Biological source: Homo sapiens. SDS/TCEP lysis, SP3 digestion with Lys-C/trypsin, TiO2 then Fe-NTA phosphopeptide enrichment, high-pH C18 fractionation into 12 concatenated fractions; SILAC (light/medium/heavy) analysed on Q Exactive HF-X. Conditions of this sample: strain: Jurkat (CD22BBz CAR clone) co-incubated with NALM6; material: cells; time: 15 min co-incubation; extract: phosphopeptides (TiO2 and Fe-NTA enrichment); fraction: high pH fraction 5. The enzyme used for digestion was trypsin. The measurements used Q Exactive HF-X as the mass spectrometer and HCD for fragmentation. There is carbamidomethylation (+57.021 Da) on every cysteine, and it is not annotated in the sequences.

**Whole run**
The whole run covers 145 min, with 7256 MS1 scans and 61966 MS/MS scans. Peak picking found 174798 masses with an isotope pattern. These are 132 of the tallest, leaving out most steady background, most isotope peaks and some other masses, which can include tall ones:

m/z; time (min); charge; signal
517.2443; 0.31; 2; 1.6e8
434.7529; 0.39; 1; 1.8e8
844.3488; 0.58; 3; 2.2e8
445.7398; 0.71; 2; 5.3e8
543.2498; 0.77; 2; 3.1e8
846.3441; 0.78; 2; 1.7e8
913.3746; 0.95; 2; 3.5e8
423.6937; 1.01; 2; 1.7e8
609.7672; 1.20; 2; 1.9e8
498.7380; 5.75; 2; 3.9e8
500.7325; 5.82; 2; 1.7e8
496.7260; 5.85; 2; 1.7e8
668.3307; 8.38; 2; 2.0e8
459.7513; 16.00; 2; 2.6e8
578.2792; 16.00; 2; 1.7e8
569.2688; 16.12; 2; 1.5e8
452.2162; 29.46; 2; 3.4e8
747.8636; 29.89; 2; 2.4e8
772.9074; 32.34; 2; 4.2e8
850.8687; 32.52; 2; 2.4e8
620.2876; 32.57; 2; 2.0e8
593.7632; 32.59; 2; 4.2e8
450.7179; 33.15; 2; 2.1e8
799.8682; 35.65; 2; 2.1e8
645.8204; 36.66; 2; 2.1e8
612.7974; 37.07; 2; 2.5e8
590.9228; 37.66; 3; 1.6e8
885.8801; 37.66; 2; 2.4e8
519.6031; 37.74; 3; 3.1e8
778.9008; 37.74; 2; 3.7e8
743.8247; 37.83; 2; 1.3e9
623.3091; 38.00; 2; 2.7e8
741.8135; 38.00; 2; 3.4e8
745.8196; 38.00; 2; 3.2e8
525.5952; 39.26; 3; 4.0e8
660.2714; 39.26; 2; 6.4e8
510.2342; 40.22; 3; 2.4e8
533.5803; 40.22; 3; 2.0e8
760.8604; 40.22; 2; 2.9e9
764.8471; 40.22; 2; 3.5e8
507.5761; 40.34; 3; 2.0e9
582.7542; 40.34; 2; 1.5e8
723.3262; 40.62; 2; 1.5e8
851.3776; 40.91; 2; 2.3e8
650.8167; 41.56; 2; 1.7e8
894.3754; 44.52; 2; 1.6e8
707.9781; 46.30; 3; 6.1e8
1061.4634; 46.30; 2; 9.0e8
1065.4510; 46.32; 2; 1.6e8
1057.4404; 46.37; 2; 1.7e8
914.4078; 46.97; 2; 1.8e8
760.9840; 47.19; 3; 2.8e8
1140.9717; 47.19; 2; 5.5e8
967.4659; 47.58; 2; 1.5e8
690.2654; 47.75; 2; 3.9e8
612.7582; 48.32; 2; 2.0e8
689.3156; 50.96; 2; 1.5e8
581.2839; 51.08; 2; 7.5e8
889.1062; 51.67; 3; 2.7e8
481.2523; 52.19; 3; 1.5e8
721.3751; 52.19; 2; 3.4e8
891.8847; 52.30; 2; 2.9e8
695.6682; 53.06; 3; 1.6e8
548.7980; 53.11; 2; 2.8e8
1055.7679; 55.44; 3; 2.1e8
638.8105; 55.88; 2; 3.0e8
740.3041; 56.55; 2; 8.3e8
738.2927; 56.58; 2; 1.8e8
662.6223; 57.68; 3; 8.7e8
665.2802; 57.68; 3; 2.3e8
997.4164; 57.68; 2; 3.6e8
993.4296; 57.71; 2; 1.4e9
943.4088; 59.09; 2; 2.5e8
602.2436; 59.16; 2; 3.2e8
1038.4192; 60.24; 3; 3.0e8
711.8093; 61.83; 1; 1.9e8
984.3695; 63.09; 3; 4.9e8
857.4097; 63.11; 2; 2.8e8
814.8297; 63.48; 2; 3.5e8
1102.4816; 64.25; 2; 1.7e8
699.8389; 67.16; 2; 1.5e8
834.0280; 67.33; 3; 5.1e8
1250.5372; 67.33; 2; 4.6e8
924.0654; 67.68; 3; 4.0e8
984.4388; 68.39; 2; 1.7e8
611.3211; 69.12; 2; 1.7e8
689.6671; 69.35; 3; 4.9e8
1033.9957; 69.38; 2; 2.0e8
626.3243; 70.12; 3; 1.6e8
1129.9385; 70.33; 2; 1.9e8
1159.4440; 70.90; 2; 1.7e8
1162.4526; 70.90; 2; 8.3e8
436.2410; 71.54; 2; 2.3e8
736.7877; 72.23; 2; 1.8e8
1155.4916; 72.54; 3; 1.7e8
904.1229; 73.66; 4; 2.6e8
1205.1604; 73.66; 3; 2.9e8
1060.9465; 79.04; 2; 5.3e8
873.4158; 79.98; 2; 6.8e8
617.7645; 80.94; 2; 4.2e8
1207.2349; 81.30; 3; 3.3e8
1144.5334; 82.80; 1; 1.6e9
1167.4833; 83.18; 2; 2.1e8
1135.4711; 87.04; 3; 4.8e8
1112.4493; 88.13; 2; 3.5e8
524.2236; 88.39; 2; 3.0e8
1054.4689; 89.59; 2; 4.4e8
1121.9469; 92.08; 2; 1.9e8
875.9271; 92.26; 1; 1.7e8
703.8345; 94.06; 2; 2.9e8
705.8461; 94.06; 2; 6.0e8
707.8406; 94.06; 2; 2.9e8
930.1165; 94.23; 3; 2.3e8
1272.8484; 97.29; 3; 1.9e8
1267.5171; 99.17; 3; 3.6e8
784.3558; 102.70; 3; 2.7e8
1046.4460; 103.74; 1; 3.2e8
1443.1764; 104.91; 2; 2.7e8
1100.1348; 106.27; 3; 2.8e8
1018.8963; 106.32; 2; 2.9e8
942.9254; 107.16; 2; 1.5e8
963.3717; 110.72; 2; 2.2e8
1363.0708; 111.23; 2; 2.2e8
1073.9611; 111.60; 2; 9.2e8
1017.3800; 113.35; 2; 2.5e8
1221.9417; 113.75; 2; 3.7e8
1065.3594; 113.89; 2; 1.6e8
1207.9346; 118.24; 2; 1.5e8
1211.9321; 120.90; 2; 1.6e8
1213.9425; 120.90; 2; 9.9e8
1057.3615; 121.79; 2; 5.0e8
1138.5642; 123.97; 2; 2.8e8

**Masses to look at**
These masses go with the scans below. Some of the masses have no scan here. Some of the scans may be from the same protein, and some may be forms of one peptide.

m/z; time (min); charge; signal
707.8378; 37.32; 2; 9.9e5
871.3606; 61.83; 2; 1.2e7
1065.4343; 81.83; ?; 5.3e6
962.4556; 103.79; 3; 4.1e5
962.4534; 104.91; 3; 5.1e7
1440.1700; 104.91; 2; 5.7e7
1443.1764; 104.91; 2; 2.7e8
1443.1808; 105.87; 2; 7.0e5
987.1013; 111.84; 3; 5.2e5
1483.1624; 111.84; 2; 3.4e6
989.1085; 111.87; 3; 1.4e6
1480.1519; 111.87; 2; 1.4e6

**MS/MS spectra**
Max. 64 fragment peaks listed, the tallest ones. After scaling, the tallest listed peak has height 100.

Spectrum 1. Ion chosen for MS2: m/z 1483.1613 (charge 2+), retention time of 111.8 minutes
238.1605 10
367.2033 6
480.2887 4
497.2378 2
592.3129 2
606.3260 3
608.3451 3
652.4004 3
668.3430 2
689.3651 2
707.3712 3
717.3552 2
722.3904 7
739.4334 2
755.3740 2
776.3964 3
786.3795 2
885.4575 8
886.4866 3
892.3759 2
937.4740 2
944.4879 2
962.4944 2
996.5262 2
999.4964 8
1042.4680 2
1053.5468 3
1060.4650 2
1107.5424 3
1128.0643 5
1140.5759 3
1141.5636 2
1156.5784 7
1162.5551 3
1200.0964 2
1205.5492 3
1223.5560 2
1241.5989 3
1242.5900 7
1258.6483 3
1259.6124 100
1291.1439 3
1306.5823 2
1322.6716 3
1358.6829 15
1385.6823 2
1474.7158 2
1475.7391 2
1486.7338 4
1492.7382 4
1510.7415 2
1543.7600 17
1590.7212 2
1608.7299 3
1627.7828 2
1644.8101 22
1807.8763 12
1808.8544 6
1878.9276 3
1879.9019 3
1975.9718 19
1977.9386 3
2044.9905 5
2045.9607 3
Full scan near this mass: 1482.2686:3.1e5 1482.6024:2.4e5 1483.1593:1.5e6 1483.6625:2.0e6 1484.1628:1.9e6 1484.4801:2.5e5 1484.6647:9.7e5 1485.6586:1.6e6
Candidate peptides: {"TS[+79.9663]SISGPLS[+79.9663]PAYTGQVPYNYNQLEGR[+6.0201]": "very low", "TSS[+79.9663]ISGPLS[+79.9663]PAYTGQVPYNYNQLEGR[+6.0201]": "very low", "T[+79.9663]SSISGPLS[+79.9663]PAYTGQVPYNYNQLEGR[+6.0201]": "very low", "TSSIS[+79.9663]GPLS[+79.9663]PAYTGQVPYNYNQLEGR[+6.0201]": "very low"}
The doubt is over which residue is modified.
Protein: Isoform 2 of Spectrin beta chain, non-erythrocytic 1 (SPTBN1, Q01082-3)
Explained peaks under the best match: 238.1605 (y2) | 367.2033 (y3) | 480.2887 (y4) | 608.3451 (y5) | 722.3904 (y6) | 885.4575 (y7) | 999.4964 (y8) | 1162.5551 (y9) | 1259.6124 (y10) | 1358.6829 (y11) | 1486.7338 (y12) | 1543.7600 (y13) | 1644.8101 (y14) | 1807.8763 (y15) | 1878.9276 (y16) | 1975.9718 (y17) | 1241.5989 (y10-18) | 1242.5900 (y10-17) | 1627.7828 (y14-17) | 2044.9905 (y18-98) | 1128.0643 (y20-98^2) | 1156.5784 (y21-98^2) | 1200.0964 (y22-98^2) | 892.3759 (b9-98) | 1060.4650 (b11-98) | 1608.7299 (b16-98)

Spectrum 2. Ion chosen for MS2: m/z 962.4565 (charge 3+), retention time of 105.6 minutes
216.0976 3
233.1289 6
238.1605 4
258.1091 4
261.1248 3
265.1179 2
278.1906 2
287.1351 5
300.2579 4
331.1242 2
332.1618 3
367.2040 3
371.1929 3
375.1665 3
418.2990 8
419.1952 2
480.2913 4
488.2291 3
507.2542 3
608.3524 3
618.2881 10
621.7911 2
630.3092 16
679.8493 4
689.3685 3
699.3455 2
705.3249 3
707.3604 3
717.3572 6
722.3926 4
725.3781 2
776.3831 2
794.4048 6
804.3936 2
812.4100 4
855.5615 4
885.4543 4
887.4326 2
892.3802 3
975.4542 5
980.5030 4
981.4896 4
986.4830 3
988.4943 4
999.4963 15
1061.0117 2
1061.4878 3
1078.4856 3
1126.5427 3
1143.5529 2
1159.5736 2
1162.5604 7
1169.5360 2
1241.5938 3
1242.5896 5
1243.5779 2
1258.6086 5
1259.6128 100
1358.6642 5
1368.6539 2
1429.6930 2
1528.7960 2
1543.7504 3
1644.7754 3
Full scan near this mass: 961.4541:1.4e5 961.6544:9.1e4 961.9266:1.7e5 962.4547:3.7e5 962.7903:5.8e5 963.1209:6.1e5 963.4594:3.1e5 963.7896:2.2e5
Candidate peptides: {"TSS[+79.9663]ISGPLSPAYTGQVPYNYNQLEGR[+6.0201]": "very low", "TSSIS[+79.9663]GPLSPAYTGQVPYNYNQLEGR[+6.0201]": "very low", "TS[+79.9663]SISGPLSPAYTGQVPYNYNQLEGR[+6.0201]": "very low", "T[+79.9663]SSISGPLSPAYTGQVPYNYNQLEGR[+6.0201]": "very low"}
The doubt is over which residue is modified.
Protein: Isoform 2 of Spectrin beta chain, non-erythrocytic 1 (SPTBN1, Q01082-3)
Explained peaks under the best match: 238.1605 (y2) | 367.2040 (y3) | 480.2913 (y4) | 608.3524 (y5) | 722.3926 (y6) | 885.4543 (y7) | 999.4963 (y8) | 1162.5604 (y9) | 1259.6128 (y10) | 630.3092 (y10^2) | 1358.6642 (y11) | 679.8493 (y11^2) | 1543.7504 (y13) | 988.4943 (y17^2) | 1078.4856 (b11) | 981.4896 (y8-18) | 1241.5938 (y10-18) | 1242.5896 (y10-17) | 621.7911 (y10-17^2) | 258.1091 (b3-98) | 371.1929 (b4-98) | 725.3781 (b8-98) | 812.4100 (b9-98) | 892.3802 (b9-18) | 980.5030 (b11-98) | 1143.5529 (b12-98) | 1429.6930 (b15-98) | 233.1289 (internal-PY-28) | 261.1248 (internal-PY) | 265.1179 (internal-YT) | 287.1351 (internal-TGQ) | 332.1618 (internal-PAY) | 375.1665 (internal-PYN) | 419.1952 (internal-SPAY) | 618.2881 (internal-PAYTGQ)

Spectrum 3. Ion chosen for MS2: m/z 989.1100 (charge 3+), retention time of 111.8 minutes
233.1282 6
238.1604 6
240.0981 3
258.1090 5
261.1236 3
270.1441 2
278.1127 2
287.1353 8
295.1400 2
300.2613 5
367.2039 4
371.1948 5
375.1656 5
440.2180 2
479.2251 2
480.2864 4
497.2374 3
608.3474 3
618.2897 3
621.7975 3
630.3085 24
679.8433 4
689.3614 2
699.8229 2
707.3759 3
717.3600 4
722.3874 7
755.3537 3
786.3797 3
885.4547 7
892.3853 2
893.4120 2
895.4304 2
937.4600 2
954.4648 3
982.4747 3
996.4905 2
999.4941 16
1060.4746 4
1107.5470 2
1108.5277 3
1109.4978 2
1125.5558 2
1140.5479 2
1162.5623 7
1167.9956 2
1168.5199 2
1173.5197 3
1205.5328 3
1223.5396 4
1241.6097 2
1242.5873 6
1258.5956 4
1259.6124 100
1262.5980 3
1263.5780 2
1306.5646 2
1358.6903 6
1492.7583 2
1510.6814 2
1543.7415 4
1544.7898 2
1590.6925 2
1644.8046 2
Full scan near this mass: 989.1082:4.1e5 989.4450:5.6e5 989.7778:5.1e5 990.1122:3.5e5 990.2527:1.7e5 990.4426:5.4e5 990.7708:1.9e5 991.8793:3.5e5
Candidate peptides: {"TS[+79.9663]SISGPLS[+79.9663]PAYTGQVPYNYNQLEGR[+6.0201]": "very low", "TSS[+79.9663]ISGPLS[+79.9663]PAYTGQVPYNYNQLEGR[+6.0201]": "very low", "TSSIS[+79.9663]GPLS[+79.9663]PAYTGQVPYNYNQLEGR[+6.0201]": "very low", "T[+79.9663]SSISGPLS[+79.9663]PAYTGQVPYNYNQLEGR[+6.0201]": "very low"}
The doubt is over which residue is modified.
Protein: Isoform 2 of Spectrin beta chain, non-erythrocytic 1 (SPTBN1, Q01082-3)
Explained peaks under the best match: 238.1604 (y2) | 367.2039 (y3) | 480.2864 (y4) | 608.3474 (y5) | 722.3874 (y6) | 885.4547 (y7) | 999.4941 (y8) | 1162.5623 (y9) | 1259.6124 (y10) | 630.3085 (y10^2) | 1358.6903 (y11) | 679.8433 (y11^2) | 1644.8046 (y14) | 982.4747 (y8-17) | 1241.6097 (y10-18) | 1242.5873 (y10-17) | 621.7975 (y10-17^2) | 895.4304 (y15-18^2) | 258.1090 (b3-98) | 371.1948 (b4-98) | 892.3853 (b9-98) | 1060.4746 (b11-98) | 1223.5396 (b12-98) | 233.1282 (internal-PY-28) | 261.1236 (internal-PY) | 278.1127 (internal-YN) | 287.1353 (internal-TGQ) | 375.1656 (internal-PYN) | 618.2897 (internal-PAYTGQ)

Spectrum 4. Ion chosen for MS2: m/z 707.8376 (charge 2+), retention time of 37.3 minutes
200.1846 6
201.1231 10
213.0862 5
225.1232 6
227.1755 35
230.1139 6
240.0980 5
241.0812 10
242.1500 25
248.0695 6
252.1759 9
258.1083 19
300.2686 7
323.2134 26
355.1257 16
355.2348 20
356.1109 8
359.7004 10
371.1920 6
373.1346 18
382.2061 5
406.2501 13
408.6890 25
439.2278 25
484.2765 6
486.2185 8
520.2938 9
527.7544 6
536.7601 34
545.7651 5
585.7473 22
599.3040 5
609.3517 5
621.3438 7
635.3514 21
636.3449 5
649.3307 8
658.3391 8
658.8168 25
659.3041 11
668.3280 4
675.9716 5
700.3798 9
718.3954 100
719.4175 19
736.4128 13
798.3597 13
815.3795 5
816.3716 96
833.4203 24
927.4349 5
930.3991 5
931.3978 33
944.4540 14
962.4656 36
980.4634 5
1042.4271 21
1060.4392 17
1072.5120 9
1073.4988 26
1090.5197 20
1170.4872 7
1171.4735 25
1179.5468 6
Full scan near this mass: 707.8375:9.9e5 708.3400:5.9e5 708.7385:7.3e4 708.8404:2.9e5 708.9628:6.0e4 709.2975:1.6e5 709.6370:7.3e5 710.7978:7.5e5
Candidate peptides: {"ILQEDPTNT[+79.9663]AAR[+6.0201]": "high"}
Protein: ER membrane protein complex subunit 2 (EMC2, Q15006)
Explained peaks: 252.1759 (y2) | 323.2134 (y3) | 816.3716 (y7) | 408.6890 (y7^2) | 931.3978 (y8) | 1060.4392 (y9) | 227.1755 (b2) | 355.2348 (b3) | 484.2765 (b4) | 599.3040 (b5) | 406.2501 (y4-98) | 486.2185 (y4-18) | 520.2938 (y5-98) | 621.3438 (y6-98) | 718.3954 (y7-98) | 798.3597 (y7-18) | 359.7004 (y7-98^2) | 833.4203 (y8-98) | 962.4656 (y9-98) | 1042.4271 (y9-18) | 1090.5197 (y10-98) | 1170.4872 (y10-18) | 1171.4735 (y10-17) | 545.7651 (y10-98^2) | 585.7473 (y10-18^2) | 213.0862 (internal-DP) | 230.1139 (internal-QE-28) | 240.0980 (internal-QE-18) | 242.1500 (internal-LQ) | 258.1083 (internal-QE) | 355.1257 (internal-QED-18) | 371.1920 (internal-LQE) | 373.1346 (internal-QED)

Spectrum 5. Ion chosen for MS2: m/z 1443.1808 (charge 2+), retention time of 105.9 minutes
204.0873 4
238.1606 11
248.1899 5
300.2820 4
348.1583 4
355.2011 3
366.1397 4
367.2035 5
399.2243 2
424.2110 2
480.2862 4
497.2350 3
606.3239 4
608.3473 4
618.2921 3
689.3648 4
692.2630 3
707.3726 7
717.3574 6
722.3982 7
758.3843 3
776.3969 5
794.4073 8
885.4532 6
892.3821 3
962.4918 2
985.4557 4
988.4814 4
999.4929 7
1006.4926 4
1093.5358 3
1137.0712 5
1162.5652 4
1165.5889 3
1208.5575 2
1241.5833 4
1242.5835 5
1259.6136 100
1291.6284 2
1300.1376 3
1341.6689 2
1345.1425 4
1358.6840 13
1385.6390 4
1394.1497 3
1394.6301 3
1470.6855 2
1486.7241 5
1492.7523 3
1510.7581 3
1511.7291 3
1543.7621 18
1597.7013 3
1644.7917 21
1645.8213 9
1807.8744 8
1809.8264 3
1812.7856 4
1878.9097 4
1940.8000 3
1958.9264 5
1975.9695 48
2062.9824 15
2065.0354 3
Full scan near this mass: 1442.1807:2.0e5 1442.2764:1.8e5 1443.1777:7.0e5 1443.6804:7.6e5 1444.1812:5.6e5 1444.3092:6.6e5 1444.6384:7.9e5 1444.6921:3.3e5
Candidate peptides: {"TSSIS[+79.9663]GPLSPAYTGQVPYNYNQLEGR[+6.0201]": "low", "TSS[+79.9663]ISGPLSPAYTGQVPYNYNQLEGR[+6.0201]": "very low", "TS[+79.9663]SISGPLSPAYTGQVPYNYNQLEGR[+6.0201]": "very low", "T[+79.9663]SSISGPLSPAYTGQVPYNYNQLEGR[+6.0201]": "very low"}
The doubt is over which residue is modified.
Protein: Isoform 2 of Spectrin beta chain, non-erythrocytic 1 (SPTBN1, Q01082-3)
Explained peaks under the best match: 238.1606 (y2) | 367.2035 (y3) | 480.2862 (y4) | 608.3473 (y5) | 722.3982 (y6) | 885.4532 (y7) | 999.4929 (y8) | 1162.5652 (y9) | 1259.6136 (y10) | 1358.6840 (y11) | 1486.7241 (y12) | 1543.7621 (y13) | 1644.7917 (y14) | 1807.8744 (y15) | 1878.9097 (y16) | 1975.9695 (y17) | 988.4814 (y17^2) | 2062.9824 (y18) | 1137.0712 (y20^2) | 1165.5889 (y21^2) | 1241.5833 (y10-18) | 1242.5835 (y10-17) | 1341.6689 (y11-17) | 1958.9264 (y17-17) | 1300.1376 (y24-98^2) | 692.2630 (b7-18) | 892.3821 (b9-18) | 355.2011 (internal-GPLS) | 618.2921 (internal-PAYTGQ)

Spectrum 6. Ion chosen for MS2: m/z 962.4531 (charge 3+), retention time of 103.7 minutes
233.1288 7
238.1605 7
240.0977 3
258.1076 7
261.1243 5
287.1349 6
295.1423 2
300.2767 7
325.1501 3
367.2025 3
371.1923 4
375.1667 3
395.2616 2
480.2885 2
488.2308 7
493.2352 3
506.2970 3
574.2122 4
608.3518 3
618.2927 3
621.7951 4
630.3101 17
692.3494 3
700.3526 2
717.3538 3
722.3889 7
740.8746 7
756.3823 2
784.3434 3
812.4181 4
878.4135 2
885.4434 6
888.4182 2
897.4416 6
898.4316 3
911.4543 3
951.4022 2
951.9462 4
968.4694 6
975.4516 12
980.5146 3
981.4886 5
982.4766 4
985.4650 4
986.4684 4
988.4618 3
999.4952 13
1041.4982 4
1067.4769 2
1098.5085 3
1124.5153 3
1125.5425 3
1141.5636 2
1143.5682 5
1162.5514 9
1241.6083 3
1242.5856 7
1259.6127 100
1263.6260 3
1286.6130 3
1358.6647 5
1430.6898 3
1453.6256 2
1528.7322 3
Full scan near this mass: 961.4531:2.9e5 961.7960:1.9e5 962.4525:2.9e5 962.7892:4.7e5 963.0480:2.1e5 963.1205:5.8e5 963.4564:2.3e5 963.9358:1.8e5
Candidate peptides: {"TSS[+79.9663]ISGPLSPAYTGQVPYNYNQLEGR[+6.0201]": "very low", "TSSIS[+79.9663]GPLSPAYTGQVPYNYNQLEGR[+6.0201]": "very low", "TS[+79.9663]SISGPLSPAYTGQVPYNYNQLEGR[+6.0201]": "very low", "TSSISGPLS[+79.9663]PAYTGQVPYNYNQLEGR[+6.0201]": "very low"}
The doubt is over which residue is modified.
Protein: Isoform 2 of Spectrin beta chain, non-erythrocytic 1 (SPTBN1, Q01082-3)
Explained peaks under the best match: 238.1605 (y2) | 367.2025 (y3) | 480.2885 (y4) | 608.3518 (y5) | 722.3889 (y6) | 885.4434 (y7) | 999.4952 (y8) | 1162.5514 (y9) | 1259.6127 (y10) | 630.3101 (y10^2) | 1358.6647 (y11) | 981.4886 (y8-18) | 982.4766 (y8-17) | 1241.6083 (y10-18) | 1242.5856 (y10-17) | 621.7951 (y10-17^2) | 258.1076 (b3-98) | 371.1923 (b4-98) | 812.4181 (b9-98) | 980.5146 (b11-98) | 1143.5682 (b12-98) | 233.1288 (internal-PY-28) | 261.1243 (internal-PY) | 287.1349 (internal-TGQ) | 375.1667 (internal-PYN) | 618.2927 (internal-PAYTGQ)

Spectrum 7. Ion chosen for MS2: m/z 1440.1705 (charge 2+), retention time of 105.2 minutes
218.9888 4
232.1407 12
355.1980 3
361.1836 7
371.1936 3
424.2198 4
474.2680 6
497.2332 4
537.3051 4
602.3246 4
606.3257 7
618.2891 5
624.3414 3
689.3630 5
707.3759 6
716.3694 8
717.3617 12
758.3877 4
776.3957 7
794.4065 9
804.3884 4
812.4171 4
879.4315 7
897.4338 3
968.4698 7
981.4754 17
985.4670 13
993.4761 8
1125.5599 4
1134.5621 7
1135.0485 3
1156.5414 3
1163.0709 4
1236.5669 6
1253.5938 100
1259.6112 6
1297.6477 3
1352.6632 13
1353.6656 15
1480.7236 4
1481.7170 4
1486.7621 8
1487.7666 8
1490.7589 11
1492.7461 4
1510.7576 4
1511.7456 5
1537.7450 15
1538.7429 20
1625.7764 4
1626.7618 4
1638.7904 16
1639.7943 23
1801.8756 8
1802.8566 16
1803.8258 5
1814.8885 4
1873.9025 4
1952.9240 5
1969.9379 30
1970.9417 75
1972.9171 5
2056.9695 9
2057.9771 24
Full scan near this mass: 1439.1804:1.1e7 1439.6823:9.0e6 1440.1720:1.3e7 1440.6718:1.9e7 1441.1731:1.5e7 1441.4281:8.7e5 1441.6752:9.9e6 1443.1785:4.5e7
Candidate peptides: {"TSSIS[+79.9663]GPLSPAYTGQVPYNYNQLEGR": "low", "TSS[+79.9663]ISGPLSPAYTGQVPYNYNQLEGR": "very low", "T[+79.9663]SSISGPLSPAYTGQVPYNYNQLEGR": "very low", "TS[+79.9663]SISGPLSPAYTGQVPYNYNQLEGR": "very low"}
The doubt is over which residue is modified.
Protein: Isoform 2 of Spectrin beta chain, non-erythrocytic 1 (SPTBN1, Q01082-3)
Explained peaks under the best match: 232.1407 (y2) | 361.1836 (y3) | 474.2680 (y4) | 602.3246 (y5) | 716.3694 (y6) | 879.4315 (y7) | 993.4761 (y8) | 1156.5414 (y9) | 1253.5938 (y10) | 1352.6632 (y11) | 1480.7236 (y12) | 1537.7450 (y13) | 1638.7904 (y14) | 1969.9379 (y17) | 985.4670 (y17^2) | 2056.9695 (y18) | 1236.5669 (y10-17) | 1952.9240 (y17-17) | 371.1936 (b4-18) | 812.4171 (b9-98) | 355.1980 (internal-GPLS) | 618.2891 (internal-PAYTGQ) | 1353.6656 (y11 13C) | 1481.7170 (y12 13C) | 1538.7429 (y13 13C) | 1639.7943 (y14 13C)

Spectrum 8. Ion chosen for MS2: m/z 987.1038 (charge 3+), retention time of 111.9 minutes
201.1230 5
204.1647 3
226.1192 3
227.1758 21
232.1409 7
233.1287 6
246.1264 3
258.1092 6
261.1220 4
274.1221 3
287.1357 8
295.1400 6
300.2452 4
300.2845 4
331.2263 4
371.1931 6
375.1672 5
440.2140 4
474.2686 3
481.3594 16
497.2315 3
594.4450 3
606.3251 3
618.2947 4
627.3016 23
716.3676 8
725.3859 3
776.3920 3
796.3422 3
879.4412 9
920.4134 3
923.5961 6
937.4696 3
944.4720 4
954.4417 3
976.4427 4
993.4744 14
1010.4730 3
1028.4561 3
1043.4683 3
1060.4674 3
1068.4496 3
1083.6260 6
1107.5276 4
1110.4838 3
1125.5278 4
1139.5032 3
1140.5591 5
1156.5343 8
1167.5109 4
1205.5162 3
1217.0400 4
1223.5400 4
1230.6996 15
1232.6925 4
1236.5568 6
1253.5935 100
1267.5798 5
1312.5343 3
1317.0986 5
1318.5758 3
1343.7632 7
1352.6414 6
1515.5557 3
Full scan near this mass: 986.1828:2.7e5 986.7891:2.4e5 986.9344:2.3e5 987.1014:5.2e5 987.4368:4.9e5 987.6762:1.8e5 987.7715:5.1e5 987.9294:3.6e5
Candidate peptides: {"TSS[+79.9663]ISGPLS[+79.9663]PAYTGQVPYNYNQLEGR": "very low", "TS[+79.9663]SISGPLS[+79.9663]PAYTGQVPYNYNQLEGR": "very low", "TSSIS[+79.9663]GPLS[+79.9663]PAYTGQVPYNYNQLEGR": "very low", "T[+79.9663]SSISGPLS[+79.9663]PAYTGQVPYNYNQLEGR": "very low"}
The doubt is over which residue is modified.
Protein: Isoform 2 of Spectrin beta chain, non-erythrocytic 1 (SPTBN1, Q01082-3)
Explained peaks under the best match: 232.1409 (y2) | 474.2686 (y4) | 716.3676 (y6) | 879.4412 (y7) | 440.2140 (y7^2) | 993.4744 (y8) | 497.2315 (y8^2) | 1156.5343 (y9) | 1253.5935 (y10) | 627.3016 (y10^2) | 1352.6414 (y11) | 1125.5278 (y19^2) | 976.4427 (y8-17) | 1139.5032 (y9-17) | 1236.5568 (y10-17) | 618.2947 (y10-18^2) | 258.1092 (b3-98) | 371.1931 (b4-98) | 725.3859 (b8-98) | 1060.4674 (b11-98) | 1223.5400 (b12-98) | 954.4417 (parent-98^3) | 201.1230 (internal-IS) | 233.1287 (internal-PY-28) | 261.1220 (internal-PY) | 287.1357 (internal-TGQ) | 375.1672 (internal-PYN)

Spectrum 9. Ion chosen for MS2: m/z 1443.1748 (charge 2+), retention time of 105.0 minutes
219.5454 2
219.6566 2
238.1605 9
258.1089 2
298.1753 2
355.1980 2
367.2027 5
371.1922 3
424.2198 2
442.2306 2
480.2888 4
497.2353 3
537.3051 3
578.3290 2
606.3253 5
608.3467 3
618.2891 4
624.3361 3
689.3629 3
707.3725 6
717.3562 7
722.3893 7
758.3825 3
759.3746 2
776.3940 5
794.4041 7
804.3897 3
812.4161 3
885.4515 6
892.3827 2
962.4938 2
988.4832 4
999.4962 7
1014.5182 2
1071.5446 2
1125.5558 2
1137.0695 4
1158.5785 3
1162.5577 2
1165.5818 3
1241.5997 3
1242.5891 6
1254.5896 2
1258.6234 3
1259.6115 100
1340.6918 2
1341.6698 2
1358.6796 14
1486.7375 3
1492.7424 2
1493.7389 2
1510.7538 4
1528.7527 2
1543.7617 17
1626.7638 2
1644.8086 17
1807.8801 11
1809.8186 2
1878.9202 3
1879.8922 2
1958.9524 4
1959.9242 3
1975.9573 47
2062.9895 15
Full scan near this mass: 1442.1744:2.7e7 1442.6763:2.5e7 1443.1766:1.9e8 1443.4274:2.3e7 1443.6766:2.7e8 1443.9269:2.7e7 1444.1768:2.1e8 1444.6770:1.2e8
Candidate peptides: {"TSSIS[+79.9663]GPLSPAYTGQVPYNYNQLEGR[+6.0201]": "low", "TSS[+79.9663]ISGPLSPAYTGQVPYNYNQLEGR[+6.0201]": "very low", "TS[+79.9663]SISGPLSPAYTGQVPYNYNQLEGR[+6.0201]": "very low", "T[+79.9663]SSISGPLSPAYTGQVPYNYNQLEGR[+6.0201]": "very low"}
The doubt is over which residue is modified.
Protein: Isoform 2 of Spectrin beta chain, non-erythrocytic 1 (SPTBN1, Q01082-3)
Explained peaks under the best match: 238.1605 (y2) | 367.2027 (y3) | 480.2888 (y4) | 608.3467 (y5) | 722.3893 (y6) | 885.4515 (y7) | 999.4962 (y8) | 1162.5577 (y9) | 1259.6115 (y10) | 1358.6796 (y11) | 1486.7375 (y12) | 1543.7617 (y13) | 1644.8086 (y14) | 1807.8801 (y15) | 1878.9202 (y16) | 1975.9573 (y17) | 988.4832 (y17^2) | 2062.9895 (y18) | 1137.0695 (y20^2) | 1165.5818 (y21^2) | 1241.5997 (y10-18) | 1242.5891 (y10-17) | 1958.9524 (y17-17) | 258.1089 (b3-18) | 371.1922 (b4-18) | 812.4161 (b9-98) | 892.3827 (b9-18) | 1528.7527 (b16-98) | 298.1753 (internal-PLS) | 355.1980 (internal-GPLS) | 618.2891 (internal-PAYTGQ)

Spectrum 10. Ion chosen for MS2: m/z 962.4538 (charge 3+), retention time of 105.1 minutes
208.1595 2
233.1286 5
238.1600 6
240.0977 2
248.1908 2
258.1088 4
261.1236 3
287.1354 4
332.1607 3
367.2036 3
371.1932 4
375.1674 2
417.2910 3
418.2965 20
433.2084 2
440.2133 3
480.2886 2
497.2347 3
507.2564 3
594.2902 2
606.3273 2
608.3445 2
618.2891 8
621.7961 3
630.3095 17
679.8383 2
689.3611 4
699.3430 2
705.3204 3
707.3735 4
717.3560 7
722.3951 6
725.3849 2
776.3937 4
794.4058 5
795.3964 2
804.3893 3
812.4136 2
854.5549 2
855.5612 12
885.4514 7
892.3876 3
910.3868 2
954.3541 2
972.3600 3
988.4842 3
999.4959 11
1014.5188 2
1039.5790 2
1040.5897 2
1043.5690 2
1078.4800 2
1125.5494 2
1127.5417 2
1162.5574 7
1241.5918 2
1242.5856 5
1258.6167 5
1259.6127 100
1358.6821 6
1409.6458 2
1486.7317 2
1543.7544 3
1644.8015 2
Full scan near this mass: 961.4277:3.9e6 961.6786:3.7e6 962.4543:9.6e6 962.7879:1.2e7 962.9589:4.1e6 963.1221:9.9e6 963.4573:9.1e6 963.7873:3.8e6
Candidate peptides: {"TSS[+79.9663]ISGPLSPAYTGQVPYNYNQLEGR[+6.0201]": "very low", "TS[+79.9663]SISGPLSPAYTGQVPYNYNQLEGR[+6.0201]": "very low", "TSSIS[+79.9663]GPLSPAYTGQVPYNYNQLEGR[+6.0201]": "very low", "T[+79.9663]SSISGPLSPAYTGQVPYNYNQLEGR[+6.0201]": "very low"}
The doubt is over which residue is modified.
Protein: Isoform 2 of Spectrin beta chain, non-erythrocytic 1 (SPTBN1, Q01082-3)
Explained peaks under the best match: 238.1600 (y2) | 367.2036 (y3) | 480.2886 (y4) | 608.3445 (y5) | 722.3951 (y6) | 885.4514 (y7) | 999.4959 (y8) | 1162.5574 (y9) | 1259.6127 (y10) | 630.3095 (y10^2) | 1358.6821 (y11) | 679.8383 (y11^2) | 1486.7317 (y12) | 1543.7544 (y13) | 1644.8015 (y14) | 988.4842 (y17^2) | 910.3868 (b9) | 1078.4800 (b11) | 1241.5918 (y10-18) | 1242.5856 (y10-17) | 621.7961 (y10-17^2) | 258.1088 (b3-98) | 371.1932 (b4-98) | 725.3849 (b8-98) | 812.4136 (b9-98) | 892.3876 (b9-18) | 233.1286 (internal-PY-28) | 261.1236 (internal-PY) | 287.1354 (internal-TGQ) | 332.1607 (internal-PAY) | 375.1674 (internal-PYN) | 433.2084 (internal-PAYT) | 618.2891 (internal-PAYTGQ)

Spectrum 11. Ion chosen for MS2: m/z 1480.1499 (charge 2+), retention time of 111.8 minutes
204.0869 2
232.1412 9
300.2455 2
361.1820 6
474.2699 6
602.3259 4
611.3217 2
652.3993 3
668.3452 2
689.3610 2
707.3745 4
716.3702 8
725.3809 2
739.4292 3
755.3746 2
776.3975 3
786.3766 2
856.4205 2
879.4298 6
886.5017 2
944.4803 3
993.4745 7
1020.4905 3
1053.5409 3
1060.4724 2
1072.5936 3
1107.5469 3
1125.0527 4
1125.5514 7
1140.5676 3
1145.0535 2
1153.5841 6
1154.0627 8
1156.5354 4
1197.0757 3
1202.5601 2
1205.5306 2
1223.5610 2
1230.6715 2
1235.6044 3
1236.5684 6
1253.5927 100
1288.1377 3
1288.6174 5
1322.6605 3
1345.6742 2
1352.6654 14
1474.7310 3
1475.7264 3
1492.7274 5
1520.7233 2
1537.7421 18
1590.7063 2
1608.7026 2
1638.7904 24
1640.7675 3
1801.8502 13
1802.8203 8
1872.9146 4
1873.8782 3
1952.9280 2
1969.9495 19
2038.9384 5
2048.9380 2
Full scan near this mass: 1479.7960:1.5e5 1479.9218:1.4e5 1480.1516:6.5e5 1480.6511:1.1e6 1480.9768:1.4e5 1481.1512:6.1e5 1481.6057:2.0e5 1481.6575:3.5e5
Candidate peptides: {"TSS[+79.9663]ISGPLS[+79.9663]PAYTGQVPYNYNQLEGR": "very low", "TS[+79.9663]SISGPLS[+79.9663]PAYTGQVPYNYNQLEGR": "very low", "T[+79.9663]SSISGPLS[+79.9663]PAYTGQVPYNYNQLEGR": "very low", "TSSIS[+79.9663]GPLS[+79.9663]PAYTGQVPYNYNQLEGR": "very low"}
The doubt is over which residue is modified.
Protein: Isoform 2 of Spectrin beta chain, non-erythrocytic 1 (SPTBN1, Q01082-3)
Explained peaks under the best match: 232.1412 (y2) | 361.1820 (y3) | 474.2699 (y4) | 602.3259 (y5) | 716.3702 (y6) | 879.4298 (y7) | 993.4745 (y8) | 1156.5354 (y9) | 1253.5927 (y10) | 1352.6654 (y11) | 1537.7421 (y13) | 1638.7904 (y14) | 1801.8502 (y15) | 1872.9146 (y16) | 1969.9495 (y17) | 1202.5601 (y21^2) | 1236.5684 (y10-17) | 1520.7233 (y13-17) | 1952.9280 (y17-17) | 2038.9384 (y18-98) | 1125.0527 (y20-98^2) | 1197.0757 (y22-98^2) | 725.3809 (b8-98) | 1060.4724 (b11-98) | 1125.5514 (y20-98^2 13C)

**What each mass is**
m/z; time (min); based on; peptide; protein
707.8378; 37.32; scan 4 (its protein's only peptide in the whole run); ILQEDPTNT[+79.9663]AAR[+6.0201]; EMC2 (rests on one peptide)
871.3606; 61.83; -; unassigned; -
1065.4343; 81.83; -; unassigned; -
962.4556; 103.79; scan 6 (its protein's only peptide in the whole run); TSS[+79.9663]ISGPLSPAYTGQVPYNYNQLEGR[+6.0201] (site uncertain); SPTBN1 (rests on one peptide)
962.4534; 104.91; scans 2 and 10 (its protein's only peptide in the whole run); TSS[+79.9663]ISGPLSPAYTGQVPYNYNQLEGR[+6.0201] (site uncertain); SPTBN1 (rests on one peptide)
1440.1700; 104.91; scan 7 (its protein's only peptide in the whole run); TSSIS[+79.9663]GPLSPAYTGQVPYNYNQLEGR (site uncertain); SPTBN1 (rests on one peptide)
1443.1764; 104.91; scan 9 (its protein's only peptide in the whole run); TSSIS[+79.9663]GPLSPAYTGQVPYNYNQLEGR[+6.0201] (site uncertain); SPTBN1 (rests on one peptide)
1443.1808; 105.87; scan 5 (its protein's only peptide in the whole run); TSSIS[+79.9663]GPLSPAYTGQVPYNYNQLEGR[+6.0201] (site uncertain); SPTBN1 (rests on one peptide)
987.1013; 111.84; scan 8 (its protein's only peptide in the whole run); TSS[+79.9663]ISGPLS[+79.9663]PAYTGQVPYNYNQLEGR (site uncertain); SPTBN1 (rests on one peptide)
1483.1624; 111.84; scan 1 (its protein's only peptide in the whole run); TS[+79.9663]SISGPLS[+79.9663]PAYTGQVPYNYNQLEGR[+6.0201] (site uncertain); SPTBN1 (rests on one peptide)
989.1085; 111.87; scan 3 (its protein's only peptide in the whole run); TS[+79.9663]SISGPLS[+79.9663]PAYTGQVPYNYNQLEGR[+6.0201] (site uncertain); SPTBN1 (rests on one peptide)
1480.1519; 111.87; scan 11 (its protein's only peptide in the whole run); TSS[+79.9663]ISGPLS[+79.9663]PAYTGQVPYNYNQLEGR (site uncertain); SPTBN1 (rests on one peptide)